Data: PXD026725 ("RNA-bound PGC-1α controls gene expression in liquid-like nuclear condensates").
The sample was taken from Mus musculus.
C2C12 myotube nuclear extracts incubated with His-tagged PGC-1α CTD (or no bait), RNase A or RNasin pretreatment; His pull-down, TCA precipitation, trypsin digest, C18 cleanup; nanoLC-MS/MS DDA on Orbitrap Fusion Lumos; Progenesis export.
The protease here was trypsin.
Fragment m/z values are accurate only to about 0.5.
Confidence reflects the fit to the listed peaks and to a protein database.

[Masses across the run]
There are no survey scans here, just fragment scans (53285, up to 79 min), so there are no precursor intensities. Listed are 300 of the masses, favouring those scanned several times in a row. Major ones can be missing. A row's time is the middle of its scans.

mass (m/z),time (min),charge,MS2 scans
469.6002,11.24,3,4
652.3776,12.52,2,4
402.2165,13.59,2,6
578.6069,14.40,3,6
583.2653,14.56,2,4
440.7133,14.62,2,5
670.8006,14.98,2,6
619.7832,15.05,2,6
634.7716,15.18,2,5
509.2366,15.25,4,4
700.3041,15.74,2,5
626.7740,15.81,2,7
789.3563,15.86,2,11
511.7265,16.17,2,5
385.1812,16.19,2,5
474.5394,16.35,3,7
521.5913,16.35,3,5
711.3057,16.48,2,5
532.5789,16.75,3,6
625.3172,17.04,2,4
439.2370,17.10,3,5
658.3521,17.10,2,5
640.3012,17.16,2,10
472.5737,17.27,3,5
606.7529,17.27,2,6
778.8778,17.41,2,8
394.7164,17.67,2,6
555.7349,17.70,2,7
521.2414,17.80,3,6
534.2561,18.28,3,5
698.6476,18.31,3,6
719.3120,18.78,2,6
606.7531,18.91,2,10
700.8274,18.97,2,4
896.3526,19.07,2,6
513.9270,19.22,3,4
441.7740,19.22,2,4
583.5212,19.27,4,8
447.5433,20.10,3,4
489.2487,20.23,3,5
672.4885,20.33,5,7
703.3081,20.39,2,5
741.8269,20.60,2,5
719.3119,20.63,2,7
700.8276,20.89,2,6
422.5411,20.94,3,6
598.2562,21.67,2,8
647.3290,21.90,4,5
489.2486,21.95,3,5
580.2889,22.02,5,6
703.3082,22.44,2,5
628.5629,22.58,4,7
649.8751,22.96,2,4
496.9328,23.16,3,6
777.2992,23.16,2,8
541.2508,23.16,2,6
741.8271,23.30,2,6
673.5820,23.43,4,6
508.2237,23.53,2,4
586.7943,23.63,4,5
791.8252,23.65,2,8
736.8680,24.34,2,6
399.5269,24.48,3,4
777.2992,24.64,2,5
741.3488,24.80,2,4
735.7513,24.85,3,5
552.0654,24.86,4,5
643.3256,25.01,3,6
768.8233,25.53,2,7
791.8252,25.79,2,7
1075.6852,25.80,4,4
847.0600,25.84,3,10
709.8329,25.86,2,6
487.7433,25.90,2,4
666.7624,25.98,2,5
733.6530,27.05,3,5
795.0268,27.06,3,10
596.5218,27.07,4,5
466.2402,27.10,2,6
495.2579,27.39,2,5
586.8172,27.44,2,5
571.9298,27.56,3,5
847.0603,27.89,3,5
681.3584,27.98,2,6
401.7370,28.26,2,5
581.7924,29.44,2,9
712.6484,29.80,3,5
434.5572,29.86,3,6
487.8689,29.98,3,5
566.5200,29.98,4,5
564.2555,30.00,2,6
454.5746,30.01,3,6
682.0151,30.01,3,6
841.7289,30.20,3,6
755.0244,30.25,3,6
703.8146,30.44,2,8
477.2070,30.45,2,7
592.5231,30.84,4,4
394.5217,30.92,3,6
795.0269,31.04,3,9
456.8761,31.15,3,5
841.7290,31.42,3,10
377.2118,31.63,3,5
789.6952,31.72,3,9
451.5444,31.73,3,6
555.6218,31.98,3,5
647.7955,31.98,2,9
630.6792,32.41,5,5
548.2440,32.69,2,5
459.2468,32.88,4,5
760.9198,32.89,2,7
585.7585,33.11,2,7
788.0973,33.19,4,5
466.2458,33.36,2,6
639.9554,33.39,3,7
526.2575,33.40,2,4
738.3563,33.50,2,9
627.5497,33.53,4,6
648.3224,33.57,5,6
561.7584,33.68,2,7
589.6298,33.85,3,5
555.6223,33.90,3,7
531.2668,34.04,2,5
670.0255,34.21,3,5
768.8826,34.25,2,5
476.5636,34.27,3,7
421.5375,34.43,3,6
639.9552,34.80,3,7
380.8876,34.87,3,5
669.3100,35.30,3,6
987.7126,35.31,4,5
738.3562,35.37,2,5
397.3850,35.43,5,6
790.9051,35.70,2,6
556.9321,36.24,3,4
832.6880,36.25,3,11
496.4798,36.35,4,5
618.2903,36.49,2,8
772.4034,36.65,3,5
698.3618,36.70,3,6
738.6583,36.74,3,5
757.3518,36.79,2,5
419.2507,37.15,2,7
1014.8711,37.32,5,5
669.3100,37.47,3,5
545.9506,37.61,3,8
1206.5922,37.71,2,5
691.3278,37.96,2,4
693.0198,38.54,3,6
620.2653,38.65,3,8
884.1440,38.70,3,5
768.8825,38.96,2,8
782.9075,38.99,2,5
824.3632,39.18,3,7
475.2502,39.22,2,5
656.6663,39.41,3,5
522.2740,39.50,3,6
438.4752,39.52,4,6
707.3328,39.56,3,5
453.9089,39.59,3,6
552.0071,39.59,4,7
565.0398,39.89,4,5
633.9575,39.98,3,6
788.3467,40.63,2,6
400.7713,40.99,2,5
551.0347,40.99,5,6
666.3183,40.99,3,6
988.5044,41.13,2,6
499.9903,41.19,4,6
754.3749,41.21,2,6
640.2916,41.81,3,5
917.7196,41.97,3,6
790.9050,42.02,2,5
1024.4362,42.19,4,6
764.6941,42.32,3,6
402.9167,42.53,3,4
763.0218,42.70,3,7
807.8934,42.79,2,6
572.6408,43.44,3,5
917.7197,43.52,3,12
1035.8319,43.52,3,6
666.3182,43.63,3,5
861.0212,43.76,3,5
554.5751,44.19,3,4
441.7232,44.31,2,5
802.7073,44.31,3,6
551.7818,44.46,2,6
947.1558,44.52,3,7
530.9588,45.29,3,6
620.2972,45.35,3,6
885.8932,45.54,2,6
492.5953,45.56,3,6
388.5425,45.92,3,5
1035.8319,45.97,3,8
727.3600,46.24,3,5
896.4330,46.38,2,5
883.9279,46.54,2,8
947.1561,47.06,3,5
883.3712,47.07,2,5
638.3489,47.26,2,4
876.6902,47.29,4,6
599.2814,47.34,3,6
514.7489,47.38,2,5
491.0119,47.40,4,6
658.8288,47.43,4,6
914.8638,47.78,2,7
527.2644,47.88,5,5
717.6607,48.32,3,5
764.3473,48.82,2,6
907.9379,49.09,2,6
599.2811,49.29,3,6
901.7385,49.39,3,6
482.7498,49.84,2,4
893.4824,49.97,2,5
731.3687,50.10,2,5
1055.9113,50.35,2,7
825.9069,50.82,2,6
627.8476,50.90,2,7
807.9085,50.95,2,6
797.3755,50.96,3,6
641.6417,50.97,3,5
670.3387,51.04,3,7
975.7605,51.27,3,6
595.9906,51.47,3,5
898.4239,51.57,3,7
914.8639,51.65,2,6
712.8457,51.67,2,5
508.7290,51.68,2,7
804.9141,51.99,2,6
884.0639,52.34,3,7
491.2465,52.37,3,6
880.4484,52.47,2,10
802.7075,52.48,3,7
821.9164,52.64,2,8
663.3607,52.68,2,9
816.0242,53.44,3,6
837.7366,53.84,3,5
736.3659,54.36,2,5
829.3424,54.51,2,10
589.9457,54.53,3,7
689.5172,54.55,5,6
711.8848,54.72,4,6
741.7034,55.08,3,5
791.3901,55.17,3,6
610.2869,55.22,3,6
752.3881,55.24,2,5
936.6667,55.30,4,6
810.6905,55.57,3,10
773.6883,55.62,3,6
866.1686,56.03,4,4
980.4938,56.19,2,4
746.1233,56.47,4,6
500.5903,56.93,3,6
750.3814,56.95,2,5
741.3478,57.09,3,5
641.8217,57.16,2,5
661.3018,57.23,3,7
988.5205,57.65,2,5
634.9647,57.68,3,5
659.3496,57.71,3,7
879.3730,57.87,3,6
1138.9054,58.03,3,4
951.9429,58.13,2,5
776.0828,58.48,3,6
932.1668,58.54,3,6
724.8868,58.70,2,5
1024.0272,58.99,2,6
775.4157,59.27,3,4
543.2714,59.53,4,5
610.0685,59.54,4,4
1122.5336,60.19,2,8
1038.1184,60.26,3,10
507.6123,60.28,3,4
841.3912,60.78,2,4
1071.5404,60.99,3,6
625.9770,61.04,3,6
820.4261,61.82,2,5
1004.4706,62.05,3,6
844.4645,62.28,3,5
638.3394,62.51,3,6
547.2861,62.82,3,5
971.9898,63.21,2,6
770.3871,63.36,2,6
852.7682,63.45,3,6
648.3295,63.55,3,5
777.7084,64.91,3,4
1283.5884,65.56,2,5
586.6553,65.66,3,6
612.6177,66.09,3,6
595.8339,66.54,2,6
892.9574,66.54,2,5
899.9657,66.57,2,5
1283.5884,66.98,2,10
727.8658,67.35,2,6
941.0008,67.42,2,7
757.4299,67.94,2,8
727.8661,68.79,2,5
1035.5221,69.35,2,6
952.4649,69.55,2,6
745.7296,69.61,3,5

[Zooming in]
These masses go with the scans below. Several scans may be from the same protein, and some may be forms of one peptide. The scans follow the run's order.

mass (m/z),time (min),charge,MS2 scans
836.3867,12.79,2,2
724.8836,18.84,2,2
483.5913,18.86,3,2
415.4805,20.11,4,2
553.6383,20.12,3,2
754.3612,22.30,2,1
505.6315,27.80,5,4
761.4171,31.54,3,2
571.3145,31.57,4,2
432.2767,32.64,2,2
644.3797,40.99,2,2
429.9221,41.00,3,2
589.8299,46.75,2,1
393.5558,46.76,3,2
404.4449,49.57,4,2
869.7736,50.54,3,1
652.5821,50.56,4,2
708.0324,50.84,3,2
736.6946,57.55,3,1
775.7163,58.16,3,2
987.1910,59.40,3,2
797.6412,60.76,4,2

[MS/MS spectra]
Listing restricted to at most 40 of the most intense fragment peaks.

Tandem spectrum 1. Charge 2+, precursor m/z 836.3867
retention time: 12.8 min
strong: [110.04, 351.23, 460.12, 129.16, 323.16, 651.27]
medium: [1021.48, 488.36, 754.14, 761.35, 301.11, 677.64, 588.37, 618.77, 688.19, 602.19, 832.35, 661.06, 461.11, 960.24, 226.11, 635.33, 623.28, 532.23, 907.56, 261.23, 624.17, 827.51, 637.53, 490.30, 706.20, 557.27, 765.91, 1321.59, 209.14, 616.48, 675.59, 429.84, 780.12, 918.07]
Best candidate: AAAHHYGAQC[Carbamidomethyl]DKTNK (90%)
What each peak is: 261.23: y2, 490.30: y4, 1021.48: y9, 1321.59: y11, 351.23: b4, 488.36: b5, 651.27: b6, 907.56: b9, 129.16: y1-H2O, 761.35: b8-H2O, 323.16: a4, 623.28: a6, 827.51: p-H2O(2+), 110.04: H immonium

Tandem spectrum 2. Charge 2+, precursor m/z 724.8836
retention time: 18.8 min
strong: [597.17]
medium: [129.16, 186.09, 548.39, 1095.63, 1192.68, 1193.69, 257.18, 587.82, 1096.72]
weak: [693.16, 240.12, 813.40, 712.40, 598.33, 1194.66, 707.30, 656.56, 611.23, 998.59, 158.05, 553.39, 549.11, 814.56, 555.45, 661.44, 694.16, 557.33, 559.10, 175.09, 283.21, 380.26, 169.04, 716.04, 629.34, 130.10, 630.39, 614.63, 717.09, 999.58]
Best candidate: NAAPPGKTTGPNPAR (99%)
What each peak is: 175.09: y1, 611.23: y6, 712.40: y7, 813.40: y8, 998.59: y10, 1095.63: y11, 548.39: y11(2+), 1192.68: y12, 597.17: y12(2+), 186.09: b2, 257.18: b3, 587.82: y12-H2O(2+), 169.04: b2-NH3, 240.12: b3-NH3, 716.04: p-H2O(2+), 999.58: y10 iso1, 1096.72: y11 iso1, 1193.69: y12 iso1

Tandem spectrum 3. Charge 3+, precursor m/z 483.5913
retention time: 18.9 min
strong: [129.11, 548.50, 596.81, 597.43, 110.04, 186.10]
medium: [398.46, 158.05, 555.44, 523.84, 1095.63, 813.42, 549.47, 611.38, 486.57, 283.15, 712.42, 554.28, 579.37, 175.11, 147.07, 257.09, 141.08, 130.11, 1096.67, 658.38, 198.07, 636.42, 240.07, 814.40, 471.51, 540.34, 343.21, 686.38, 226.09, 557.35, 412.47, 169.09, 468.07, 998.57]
The same neutral mass as scan 2, at another charge and at about the same time. Shared peaks include that scan's y1, y6, y7, y8, y10, y11, y11(2+) and y12(2+).
Best candidate: NAAPPGKTTGPNPAR (99%)
What each peak is: 175.11: y1, 343.21: y3, 554.28: y5, 611.38: y6, 712.42: y7, 813.42: y8, 471.51: y9(2+), 998.57: y10, 1095.63: y11, 548.50: y11(2+), 596.81: y12(2+), 186.10: b2, 257.09: b3, 129.11: b3(2+), 226.09: b5(2+), 636.42: b7, 169.09: b2-NH3, 240.07: b3-NH3, 158.05: a2, 398.46: y12(3+) or y8-H2O(2+), 814.40: y8 iso1, 1096.67: y11 iso1

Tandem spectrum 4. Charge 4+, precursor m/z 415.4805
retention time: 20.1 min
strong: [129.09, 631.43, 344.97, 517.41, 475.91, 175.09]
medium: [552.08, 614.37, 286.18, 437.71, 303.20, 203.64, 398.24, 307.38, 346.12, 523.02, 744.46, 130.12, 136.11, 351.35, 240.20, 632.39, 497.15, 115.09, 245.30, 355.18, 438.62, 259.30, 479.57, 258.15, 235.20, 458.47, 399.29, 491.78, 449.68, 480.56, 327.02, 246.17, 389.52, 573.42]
Best candidate: KKPC[Carbamidomethyl]GQSEINTLKR (99%)
What each peak is: 175.09: y1, 303.20: y2, 517.41: y4, 259.30: y4(2+), 631.43: y5, 744.46: y6, 437.71: y7(2+), 573.42: y10(2+), 129.09: b2(2+), 458.47: b8(2+), 398.24: y3-H2O, 240.20: b2-NH3, 286.18: b5(2+) or y2-NH3, 632.39: y5 iso1

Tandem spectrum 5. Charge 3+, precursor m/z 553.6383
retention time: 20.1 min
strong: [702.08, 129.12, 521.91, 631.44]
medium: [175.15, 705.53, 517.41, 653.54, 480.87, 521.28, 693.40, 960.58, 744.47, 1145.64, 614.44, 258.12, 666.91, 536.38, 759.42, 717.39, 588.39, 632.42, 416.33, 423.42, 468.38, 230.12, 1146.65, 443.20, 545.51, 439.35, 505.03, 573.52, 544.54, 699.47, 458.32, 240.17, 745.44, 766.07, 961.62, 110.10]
The same neutral mass as scan 4, in a different charge state and at about the same time. Recurring here: that scan's b2(2+), b8(2+), y1, y4, y5, y6 and y10(2+).
Best candidate: KKPC[Carbamidomethyl]GQSEINTLKR (99%)
What each peak is: 175.15: y1, 416.33: y3, 517.41: y4, 631.44: y5, 744.47: y6, 960.58: y8, 480.87: y8(2+), 1145.64: y10, 573.52: y10(2+), 653.54: y11(2+), 702.08: y12(2+), 468.38: y12(3+), 766.07: y13(2+), 129.12: b2(2+), 699.47: b6, 458.32: b8(2+), 240.17: b2-NH3, 632.42: y5 iso1, 745.44: y6 iso1, 961.62: y8 iso1, 1146.65: y10 iso1

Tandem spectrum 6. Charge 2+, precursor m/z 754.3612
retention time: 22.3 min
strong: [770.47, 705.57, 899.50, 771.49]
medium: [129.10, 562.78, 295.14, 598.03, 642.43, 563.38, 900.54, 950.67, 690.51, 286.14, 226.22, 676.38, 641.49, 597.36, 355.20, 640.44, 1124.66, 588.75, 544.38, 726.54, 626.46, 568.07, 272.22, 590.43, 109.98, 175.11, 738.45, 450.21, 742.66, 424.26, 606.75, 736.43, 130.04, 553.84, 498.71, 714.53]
Best candidate: unknown

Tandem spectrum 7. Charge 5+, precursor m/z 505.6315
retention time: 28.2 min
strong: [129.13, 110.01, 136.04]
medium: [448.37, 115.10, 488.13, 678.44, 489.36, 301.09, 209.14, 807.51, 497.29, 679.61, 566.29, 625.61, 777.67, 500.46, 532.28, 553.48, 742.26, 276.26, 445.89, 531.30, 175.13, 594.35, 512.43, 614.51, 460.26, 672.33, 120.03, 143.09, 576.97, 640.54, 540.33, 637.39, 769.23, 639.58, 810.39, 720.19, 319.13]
Best candidate: AAAHHYGAQC[Carbamidomethyl]DKTNKEFM[Oxidation]LC[Carbamidomethyl]R (90%)
What each peak is: 175.13: y1, 742.26: y5, 500.46: y7(2+), 672.33: y10(2+), 625.61: y15(3+), 143.09: b2, 488.13: b5, 115.10: a2, 460.26: a5, 448.37: y3 or y10(3+), 110.01: H immonium, 120.03: F immonium, 136.04: Y immonium

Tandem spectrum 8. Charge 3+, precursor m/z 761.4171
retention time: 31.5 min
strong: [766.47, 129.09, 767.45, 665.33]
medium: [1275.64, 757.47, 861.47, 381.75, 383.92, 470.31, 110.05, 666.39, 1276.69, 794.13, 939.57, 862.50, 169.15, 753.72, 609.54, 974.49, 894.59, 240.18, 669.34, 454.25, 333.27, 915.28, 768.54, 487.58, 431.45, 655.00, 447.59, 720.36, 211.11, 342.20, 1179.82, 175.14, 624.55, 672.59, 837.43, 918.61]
Best candidate: ARPEPNPVIEGDLKPAKHGTR (99%)
What each peak is: 175.14: y1, 470.31: y4, 669.34: y6, 766.47: y7, 383.92: y7(2+), 894.59: y8, 655.00: y12(2+), 915.28: y17(2+), 454.25: b4, 665.33: b6, 381.75: b7(2+), 861.47: b8, 431.45: b8(2+), 974.49: b9, 1275.64: b12, 211.11: b2-NH3, 333.27: y3 or b6(2+), 110.05: H immonium, 666.39: b6 iso1, 767.45: y7 iso1, 1276.69: b12 iso1

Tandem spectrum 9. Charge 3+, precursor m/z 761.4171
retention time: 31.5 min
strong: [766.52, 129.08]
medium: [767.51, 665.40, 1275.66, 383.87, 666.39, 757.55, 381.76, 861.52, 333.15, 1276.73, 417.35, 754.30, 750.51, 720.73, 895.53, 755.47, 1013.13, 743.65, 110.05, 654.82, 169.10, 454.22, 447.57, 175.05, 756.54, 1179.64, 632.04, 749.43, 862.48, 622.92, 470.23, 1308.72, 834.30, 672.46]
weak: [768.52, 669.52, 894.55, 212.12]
Same precursor as scan 8 and at about the same time. Shared peaks include that scan's b12, y1, y4, y6, y7, y7(2+), y8 and y12(2+).
Best candidate: ARPEPNPVIEGDLKPAKHGTR (99%)
What each peak is: 175.05: y1, 333.15: y3, 470.23: y4, 669.52: y6, 766.52: y7, 383.87: y7(2+), 894.55: y8, 1179.64: y11, 1308.72: y12, 654.82: y12(2+), 454.22: b4, 665.40: b6, 381.76: b7(2+), 861.52: b8, 1275.66: b12, 749.43: y7-NH3, 110.05: H immonium, 767.51: y7 iso1, 862.48: b8 iso1, 1276.73: b12 iso1

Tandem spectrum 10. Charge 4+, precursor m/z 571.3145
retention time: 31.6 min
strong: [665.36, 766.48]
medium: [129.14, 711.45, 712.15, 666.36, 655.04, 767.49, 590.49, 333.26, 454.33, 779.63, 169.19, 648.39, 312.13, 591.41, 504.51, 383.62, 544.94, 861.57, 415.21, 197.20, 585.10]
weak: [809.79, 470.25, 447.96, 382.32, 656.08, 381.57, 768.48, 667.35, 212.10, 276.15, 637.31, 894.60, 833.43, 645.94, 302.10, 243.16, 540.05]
The same neutral mass as scan 8, in a different charge state and at about the same time. Shared peaks include that scan's b4, b6, b8, y4, y7, y8 and y12(2+).
Best candidate: ARPEPNPVIEGDLKPAKHGTR (99%)
What each peak is: 333.26: y3, 470.25: y4, 766.48: y7, 894.60: y8, 447.96: y8(2+), 504.51: y9(2+), 590.49: y11(2+), 655.04: y12(2+), 711.45: y13(2+), 809.79: y15(2+), 540.05: y15(3+), 454.33: b4, 665.36: b6, 861.57: b8, 645.94: y12-H2O(2+), 648.39: b6-NH3, 276.15: y2 or b5(2+), 666.36: b6 iso1, 767.49: y7 iso1

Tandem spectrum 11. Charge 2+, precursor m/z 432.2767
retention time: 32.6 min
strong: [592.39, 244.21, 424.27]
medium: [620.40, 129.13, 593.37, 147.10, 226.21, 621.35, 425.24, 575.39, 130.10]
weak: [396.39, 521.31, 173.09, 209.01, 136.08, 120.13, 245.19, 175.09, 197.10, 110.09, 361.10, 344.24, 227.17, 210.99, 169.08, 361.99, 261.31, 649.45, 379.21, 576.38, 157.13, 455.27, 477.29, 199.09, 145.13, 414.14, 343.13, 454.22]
Best candidate: RGPLPVPK (99%)
What each peak is: 147.10: y1, 244.21: y2, 343.13: y3, 424.27: b4, 521.31: b5, 620.40: b6, 226.21: y2-H2O, 197.10: b2-NH3, 129.13: a1, 425.24: b4 iso1, 621.35: b6 iso1

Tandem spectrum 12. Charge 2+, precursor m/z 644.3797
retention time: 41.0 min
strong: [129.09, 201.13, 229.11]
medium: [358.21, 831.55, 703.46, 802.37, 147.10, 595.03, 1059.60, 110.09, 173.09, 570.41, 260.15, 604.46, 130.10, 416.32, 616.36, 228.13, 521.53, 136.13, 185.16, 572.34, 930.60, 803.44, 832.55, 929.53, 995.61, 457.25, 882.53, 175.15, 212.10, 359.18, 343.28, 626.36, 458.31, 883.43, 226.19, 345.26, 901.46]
Best candidate: VEEVKVSSAVLK (99%)
What each peak is: 147.10: y1, 260.15: y2, 604.46: y6, 703.46: y7, 831.55: y8, 416.32: y8(2+), 930.60: y9, 1059.60: y10, 595.03: y11(2+), 229.11: b2, 358.21: b3, 457.25: b4, 929.53: b9, 129.09: y1-H2O, 521.53: y10-H2O(2+), 212.10: b2-NH3, 201.13: a2, 901.46: a9, 832.55: y8 iso1

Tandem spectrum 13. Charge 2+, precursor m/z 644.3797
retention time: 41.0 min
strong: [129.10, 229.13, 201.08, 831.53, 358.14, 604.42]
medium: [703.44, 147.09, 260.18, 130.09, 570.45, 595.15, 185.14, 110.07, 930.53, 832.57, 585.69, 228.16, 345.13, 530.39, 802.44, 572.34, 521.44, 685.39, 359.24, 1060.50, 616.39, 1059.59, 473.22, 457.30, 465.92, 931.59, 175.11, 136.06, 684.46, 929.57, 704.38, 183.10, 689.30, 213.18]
The same precursor as scan 12 and at about the same time. Shared peaks include that scan's y1, y2, y6, y7, y8, y9, y10 and y11(2+).
Best candidate: VEEVKVSSAVLK (99%)
What each peak is: 147.09: y1, 260.18: y2, 359.24: y3, 604.42: y6, 703.44: y7, 831.53: y8, 930.53: y9, 465.92: y9(2+), 1059.59: y10, 530.39: y10(2+), 595.15: y11(2+), 229.13: b2, 358.14: b3, 457.30: b4, 684.46: b6, 929.57: b9, 129.10: y1-H2O, 685.39: y7-H2O, 521.44: y10-H2O(2+), 201.08: a2, 704.38: y7 iso1, 832.57: y8 iso1, 931.59: y9 iso1

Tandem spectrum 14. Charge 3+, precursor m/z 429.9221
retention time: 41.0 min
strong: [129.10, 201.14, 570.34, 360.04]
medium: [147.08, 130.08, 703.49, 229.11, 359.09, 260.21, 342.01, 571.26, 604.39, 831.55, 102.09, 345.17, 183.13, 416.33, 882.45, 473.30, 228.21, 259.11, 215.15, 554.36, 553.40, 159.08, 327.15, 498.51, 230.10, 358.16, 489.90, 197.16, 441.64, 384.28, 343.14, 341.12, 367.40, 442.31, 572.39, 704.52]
The same neutral mass as scan 12, at another charge and at about the same time. Recurring here: that scan's b2, b3, y1, y2, y6, y7, y8 and y8(2+).
Best candidate: VEEVKVSSAVLK (99%)
What each peak is: 147.08: y1, 260.21: y2, 604.39: y6, 703.49: y7, 831.55: y8, 416.33: y8(2+), 229.11: b2, 358.16: b3, 129.10: y1-H2O, 201.14: a2, 704.52: y7 iso1

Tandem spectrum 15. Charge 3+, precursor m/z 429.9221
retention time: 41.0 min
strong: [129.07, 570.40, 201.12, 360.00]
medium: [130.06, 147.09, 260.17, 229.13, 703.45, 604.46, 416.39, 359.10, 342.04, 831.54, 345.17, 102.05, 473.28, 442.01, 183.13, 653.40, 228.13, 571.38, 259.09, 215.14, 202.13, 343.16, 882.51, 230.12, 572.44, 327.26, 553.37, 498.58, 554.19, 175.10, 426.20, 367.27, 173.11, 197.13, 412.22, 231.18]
Same precursor as scan 14 and at about the same time. Recurring here: that scan's b2, y1, y2, y6, y7, y8 and y8(2+).
Best candidate: VEEVKVSSAVLK (99%)
What each peak is: 147.09: y1, 260.17: y2, 604.46: y6, 703.45: y7, 831.54: y8, 416.39: y8(2+), 229.13: b2, 129.07: y1-H2O, 201.12: a2

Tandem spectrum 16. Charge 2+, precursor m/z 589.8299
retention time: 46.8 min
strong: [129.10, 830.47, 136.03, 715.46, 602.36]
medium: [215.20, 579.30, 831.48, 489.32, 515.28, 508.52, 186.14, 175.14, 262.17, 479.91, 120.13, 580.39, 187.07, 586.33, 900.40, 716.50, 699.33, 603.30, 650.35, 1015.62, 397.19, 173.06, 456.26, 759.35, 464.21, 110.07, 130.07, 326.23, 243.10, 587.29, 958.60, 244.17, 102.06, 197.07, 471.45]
Best candidate: YGKDLLNLSR (99%)
What each peak is: 175.14: y1, 262.17: y2, 489.32: y4, 602.36: y5, 715.46: y6, 830.47: y7, 958.60: y8, 479.91: y8(2+), 1015.62: y9, 508.52: y9(2+), 464.21: b4, 603.30: y5 iso1, 716.50: y6 iso1, 831.48: y7 iso1

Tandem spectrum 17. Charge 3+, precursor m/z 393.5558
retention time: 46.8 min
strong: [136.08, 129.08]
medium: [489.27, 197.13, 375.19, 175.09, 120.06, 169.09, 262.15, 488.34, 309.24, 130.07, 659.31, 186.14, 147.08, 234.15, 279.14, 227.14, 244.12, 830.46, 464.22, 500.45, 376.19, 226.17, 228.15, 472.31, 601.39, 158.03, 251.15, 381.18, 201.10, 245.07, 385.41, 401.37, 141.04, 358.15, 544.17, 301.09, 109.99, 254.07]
The same neutral mass as scan 16, in a different charge state and at about the same time. Recurring here: that scan's b4, y1, y2, y4 and y7.
Best candidate: YGKDLLNLSR (99%)
What each peak is: 175.09: y1, 262.15: y2, 375.19: y3, 489.27: y4, 830.46: y7, 464.22: b4, 244.12: y2-H2O, 358.15: y3-NH3 or y6(2+), 136.08: Y immonium

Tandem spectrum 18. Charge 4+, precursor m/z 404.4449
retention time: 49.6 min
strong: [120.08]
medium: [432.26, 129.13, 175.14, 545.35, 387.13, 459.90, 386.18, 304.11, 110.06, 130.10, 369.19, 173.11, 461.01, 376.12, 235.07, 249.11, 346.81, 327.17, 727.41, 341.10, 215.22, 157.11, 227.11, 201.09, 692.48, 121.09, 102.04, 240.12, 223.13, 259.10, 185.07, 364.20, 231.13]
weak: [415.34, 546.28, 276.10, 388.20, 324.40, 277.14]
Best candidate: NC[Carbamidomethyl]KEFEDFLKER (90%)
What each peak is: 175.14: y1, 304.11: y2, 432.26: y3, 545.35: y4, 692.48: y5, 346.81: y5(2+), 157.11: y1-H2O, 386.18: b3-NH3, 120.08: F immonium, 546.28: y4 iso1

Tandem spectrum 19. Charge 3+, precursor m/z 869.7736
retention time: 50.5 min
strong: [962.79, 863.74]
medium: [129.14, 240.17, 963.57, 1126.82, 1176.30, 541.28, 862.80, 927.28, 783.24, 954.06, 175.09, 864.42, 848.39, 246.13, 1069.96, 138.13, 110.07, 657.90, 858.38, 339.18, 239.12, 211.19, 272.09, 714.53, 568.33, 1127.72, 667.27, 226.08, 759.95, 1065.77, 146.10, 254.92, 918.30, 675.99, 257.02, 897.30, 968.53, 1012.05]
Best candidate: QQVDNVAQC[Carbamidomethyl]HIQLAQTLREEAR (99%)
What each peak is: 175.09: y1, 246.13: y2, 657.90: y11(2+), 714.53: y12(2+), 783.24: y13(2+), 862.80: y14(2+), 927.28: y15(2+), 962.79: y16(2+), 1012.05: y17(2+), 1126.82: y19(2+), 1176.30: y20(2+), 257.02: b2, 129.14: b2(2+), 239.12: b2-H2O, 240.17: b2-NH3, 339.18: b3-NH3, 568.33: b5-NH3, 667.27: b6-NH3, 858.38: b15-H2O(2+), 918.30: b16(2+) or y15-H2O(2+), 110.07: H immonium

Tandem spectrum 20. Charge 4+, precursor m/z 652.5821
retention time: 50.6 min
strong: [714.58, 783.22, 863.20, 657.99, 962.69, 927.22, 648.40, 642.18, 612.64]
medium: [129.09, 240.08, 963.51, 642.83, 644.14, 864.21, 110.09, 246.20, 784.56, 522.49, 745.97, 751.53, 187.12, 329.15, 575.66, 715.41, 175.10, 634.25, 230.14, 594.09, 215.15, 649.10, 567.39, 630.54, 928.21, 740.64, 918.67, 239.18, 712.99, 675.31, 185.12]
Same neutral mass as scan 19, in a different charge state and at about the same time. Recurring here: that scan's y1, y2, y11(2+), y12(2+), y13(2+), y14(2+), y15(2+) and y16(2+).
Best candidate: QQVDNVAQC[Carbamidomethyl]HIQLAQTLREEAR (99%)
What each peak is: 175.10: y1, 246.20: y2, 594.09: y10(2+), 657.99: y11(2+), 714.58: y12(2+), 783.22: y13(2+), 863.20: y14(2+), 575.66: y14(3+), 927.22: y15(2+), 962.69: y16(2+), 642.18: y16(3+), 675.31: y17(3+), 751.53: y19(3+), 784.56: y20(3+), 649.10: y11-H2O(2+), 239.18: b2-H2O, 567.39: b5-H2O, 522.49: y13(3+) or b9(2+), 648.40: p-H2O(4+), 110.09: H immonium

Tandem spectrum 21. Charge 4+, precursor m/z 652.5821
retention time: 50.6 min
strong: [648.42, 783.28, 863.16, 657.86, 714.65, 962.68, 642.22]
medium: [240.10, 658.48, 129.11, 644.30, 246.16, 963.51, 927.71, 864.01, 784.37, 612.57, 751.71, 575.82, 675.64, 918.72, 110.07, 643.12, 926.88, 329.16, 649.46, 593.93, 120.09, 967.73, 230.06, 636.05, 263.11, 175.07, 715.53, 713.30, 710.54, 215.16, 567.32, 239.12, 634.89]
The same precursor as scan 20 and at about the same time. Shared peaks include scan 20's y12(2+), y13(2+), y14(2+), y14(3+), y15(2+), y16(2+), y16(3+) and y19(3+).
Best candidate: QQVDNVAQC[Carbamidomethyl]HIQLAQTLREEAR (99%)
What each peak is: 175.07: y1, 246.16: y2, 593.93: y10(2+), 657.86: y11(2+), 714.65: y12(2+), 783.28: y13(2+), 863.16: y14(2+), 575.82: y14(3+), 926.88: y15(2+), 962.68: y16(2+), 642.22: y16(3+), 713.30: y18(3+), 751.71: y19(3+), 239.12: b2-H2O, 240.10: b2-NH3, 567.32: b5-H2O, 648.42: p-H2O(4+), 110.07: H immonium

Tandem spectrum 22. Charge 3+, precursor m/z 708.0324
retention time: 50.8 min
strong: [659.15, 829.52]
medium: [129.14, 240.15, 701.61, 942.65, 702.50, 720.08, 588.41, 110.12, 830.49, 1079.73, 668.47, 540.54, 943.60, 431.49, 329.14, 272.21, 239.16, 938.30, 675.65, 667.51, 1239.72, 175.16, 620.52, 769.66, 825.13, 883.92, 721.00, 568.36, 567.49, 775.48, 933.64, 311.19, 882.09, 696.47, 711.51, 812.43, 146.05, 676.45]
Against scan 19, this peptide measures about 485.22 Da lighter. The peaks in common include scan 19's b2(2+) and y1. Moved by the same mass, divided by the ion's charge: that scan's y13(2+) to 540.54 (y9(2+) here), y14(2+) to 620.52 (y10(2+) here), y16(2+) to 720.08 (y12(2+) here), y17(2+) to 769.66 (y13(2+) here), y19(2+) to 883.92 (y15(2+) here).
Best candidate: QQVDNVAQC[Carbamidomethyl]HIQLAQTLR (99%)
What each peak is: 175.16: y1, 588.41: y5, 701.61: y6, 829.52: y7, 942.65: y8, 1079.73: y9, 540.54: y9(2+), 1239.72: y10, 620.52: y10(2+), 720.08: y12(2+), 769.66: y13(2+), 883.92: y15(2+), 933.64: y16(2+), 129.14: b2(2+), 711.51: b12(2+), 812.43: y7-NH3, 675.65: y11-H2O(2+), 239.16: b2-H2O, 240.15: b2-NH3, 568.36: b5-NH3, 110.12: H immonium, 830.49: y7 iso1, 943.60: y8 iso1

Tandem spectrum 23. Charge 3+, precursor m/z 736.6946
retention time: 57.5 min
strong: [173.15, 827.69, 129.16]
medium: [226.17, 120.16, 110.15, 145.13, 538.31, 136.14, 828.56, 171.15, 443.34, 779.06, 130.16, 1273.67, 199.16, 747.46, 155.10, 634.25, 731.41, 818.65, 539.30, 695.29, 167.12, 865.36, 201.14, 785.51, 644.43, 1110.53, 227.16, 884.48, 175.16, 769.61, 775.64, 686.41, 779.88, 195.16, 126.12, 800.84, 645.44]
Best candidate: TAVEDSDKAYMLHINMLEK (90%)
What each peak is: 195.16: y3(2+), 634.25: y5, 747.46: y6, 884.48: y7, 173.15: b2, 201.14: b4(2+), 731.41: b13(2+), 129.16: y1-H2O, 1273.67: y10-H2O, 155.10: b2-H2O, 779.06: b14-H2O(2+), 145.13: a2, 110.15: H immonium, 136.14: Y immonium

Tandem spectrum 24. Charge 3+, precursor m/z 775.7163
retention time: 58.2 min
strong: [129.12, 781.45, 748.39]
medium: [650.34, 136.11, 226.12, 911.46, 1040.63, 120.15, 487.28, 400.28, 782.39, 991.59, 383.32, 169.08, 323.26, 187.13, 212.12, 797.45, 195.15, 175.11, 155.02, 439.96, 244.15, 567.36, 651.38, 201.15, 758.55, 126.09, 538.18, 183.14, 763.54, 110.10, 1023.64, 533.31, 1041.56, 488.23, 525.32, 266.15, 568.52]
Best candidate: KTGQTPPAPIMYENFYSPQR (99%)
What each peak is: 175.11: y1, 400.28: y3, 487.28: y4, 244.15: y4(2+), 650.34: y5, 797.45: y6, 911.46: y7, 1040.63: y8, 781.45: b8, 439.96: b9(2+), 991.59: b10, 383.32: y3-NH3, 212.12: b2-H2O, 120.15: F immonium, 136.11: Y immonium, 651.38: y5 iso1, 782.39: b8 iso1, 1041.56: y8 iso1

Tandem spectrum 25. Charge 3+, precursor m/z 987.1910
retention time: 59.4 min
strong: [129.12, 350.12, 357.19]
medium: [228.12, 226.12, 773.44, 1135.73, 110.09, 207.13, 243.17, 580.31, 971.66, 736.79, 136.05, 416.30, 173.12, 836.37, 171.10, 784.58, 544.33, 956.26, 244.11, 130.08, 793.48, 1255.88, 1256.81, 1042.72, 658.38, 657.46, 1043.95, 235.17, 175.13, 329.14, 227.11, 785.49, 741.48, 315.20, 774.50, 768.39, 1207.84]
Best candidate: SFDVNKPGC[Carbamidomethyl]EVDDLKGGVAGGSILKGVLK (90%)
What each peak is: 416.30: y4, 544.33: y5, 657.46: y6, 971.66: y10, 1042.72: y11, 1255.88: y14, 235.17: b2, 350.12: b3, 768.39: b23(3+), 129.12: y1-H2O, 243.17: y2-NH3, 207.13: a2, 1256.81: y14 iso1

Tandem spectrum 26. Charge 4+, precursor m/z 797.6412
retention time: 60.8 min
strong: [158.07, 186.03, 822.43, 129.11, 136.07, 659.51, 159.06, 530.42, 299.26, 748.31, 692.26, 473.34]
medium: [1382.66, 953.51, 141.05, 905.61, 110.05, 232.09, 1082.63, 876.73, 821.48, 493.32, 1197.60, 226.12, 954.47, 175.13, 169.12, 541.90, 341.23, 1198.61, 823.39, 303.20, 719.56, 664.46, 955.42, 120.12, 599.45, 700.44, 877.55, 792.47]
Best candidate: NALWLHLNQLSQQC[Carbamidomethyl]VANDEMYEQVRK (90%)
What each peak is: 303.20: y2, 530.42: y4, 659.51: y5, 822.43: y6, 953.51: y7, 1082.63: y8, 1197.60: y9, 599.45: y9(2+), 1382.66: y11, 821.48: y13(2+), 186.03: b2, 299.26: b3, 129.11: y1-H2O, 169.12: b2-NH3, 158.07: a2, 110.05: H immonium, 136.07: Y immonium, 823.39: y6 iso1, 1198.61: y9 iso1

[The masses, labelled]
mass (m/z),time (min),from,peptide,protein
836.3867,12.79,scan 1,AAAHHYGAQC[Carbamidomethyl]DKTNK,Ndufa8
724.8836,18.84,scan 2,NAAPPGKTTGPNPAR,Pstpip2
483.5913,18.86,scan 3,NAAPPGKTTGPNPAR,Pstpip2
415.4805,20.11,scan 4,KKPC[Carbamidomethyl]GQSEINTLKR,Pstpip2
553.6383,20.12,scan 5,KKPC[Carbamidomethyl]GQSEINTLKR,Pstpip2
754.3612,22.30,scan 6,not assigned,-
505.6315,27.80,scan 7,AAAHHYGAQC[Carbamidomethyl]DKTNKEFM[Oxidation]LC[Carbamidomethyl]R,Ndufa8
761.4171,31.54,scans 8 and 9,ARPEPNPVIEGDLKPAKHGTR,Ndufa8
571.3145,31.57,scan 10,ARPEPNPVIEGDLKPAKHGTR,Ndufa8
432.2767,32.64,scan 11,RGPLPVPK,Pstpip2
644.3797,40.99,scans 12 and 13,VEEVKVSSAVLK,Ndufa8
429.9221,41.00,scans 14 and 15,VEEVKVSSAVLK,Ndufa8
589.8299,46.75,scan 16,YGKDLLNLSR,Pstpip2
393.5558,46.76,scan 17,YGKDLLNLSR,Pstpip2
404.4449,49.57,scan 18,NC[Carbamidomethyl]KEFEDFLKER,Pstpip2
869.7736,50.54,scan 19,QQVDNVAQC[Carbamidomethyl]HIQLAQTLREEAR,Pstpip2
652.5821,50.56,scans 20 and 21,QQVDNVAQC[Carbamidomethyl]HIQLAQTLREEAR,Pstpip2
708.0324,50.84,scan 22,QQVDNVAQC[Carbamidomethyl]HIQLAQTLR,Pstpip2
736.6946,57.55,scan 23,TAVEDSDKAYMLHINMLEK,Pstpip2
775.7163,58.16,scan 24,KTGQTPPAPIMYENFYSPQR,Pstpip2
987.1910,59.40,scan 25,SFDVNKPGC[Carbamidomethyl]EVDDLKGGVAGGSILKGVLK,Eif2s3x (or a close relative)
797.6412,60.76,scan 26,NALWLHLNQLSQQC[Carbamidomethyl]VANDEMYEQVRK,Pstpip2

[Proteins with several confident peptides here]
- Scans 1, 7, 8, 9, 10, 12, 13, 14 and 15: 4 peptides of NADH dehydrogenase [ubiquinone] 1 alpha subcomplex subunit 8 (Ndufa8, Q9DCJ5). These scans cover residues 15-47 and 146-166 of its 172 residues.
- Scans 2, 3, 4, 5, 11, 16, 17, 18, 19, 20, 21, 22, 23, 24 and 26: 10 peptides of Proline-serine-threonine phosphatase-interacting protein 2 (Pstpip2, Q99M15). These scans cover residues 34-45, 52-75, 82-103, 182-200, 229-254 and 273-315 of its 334 residues.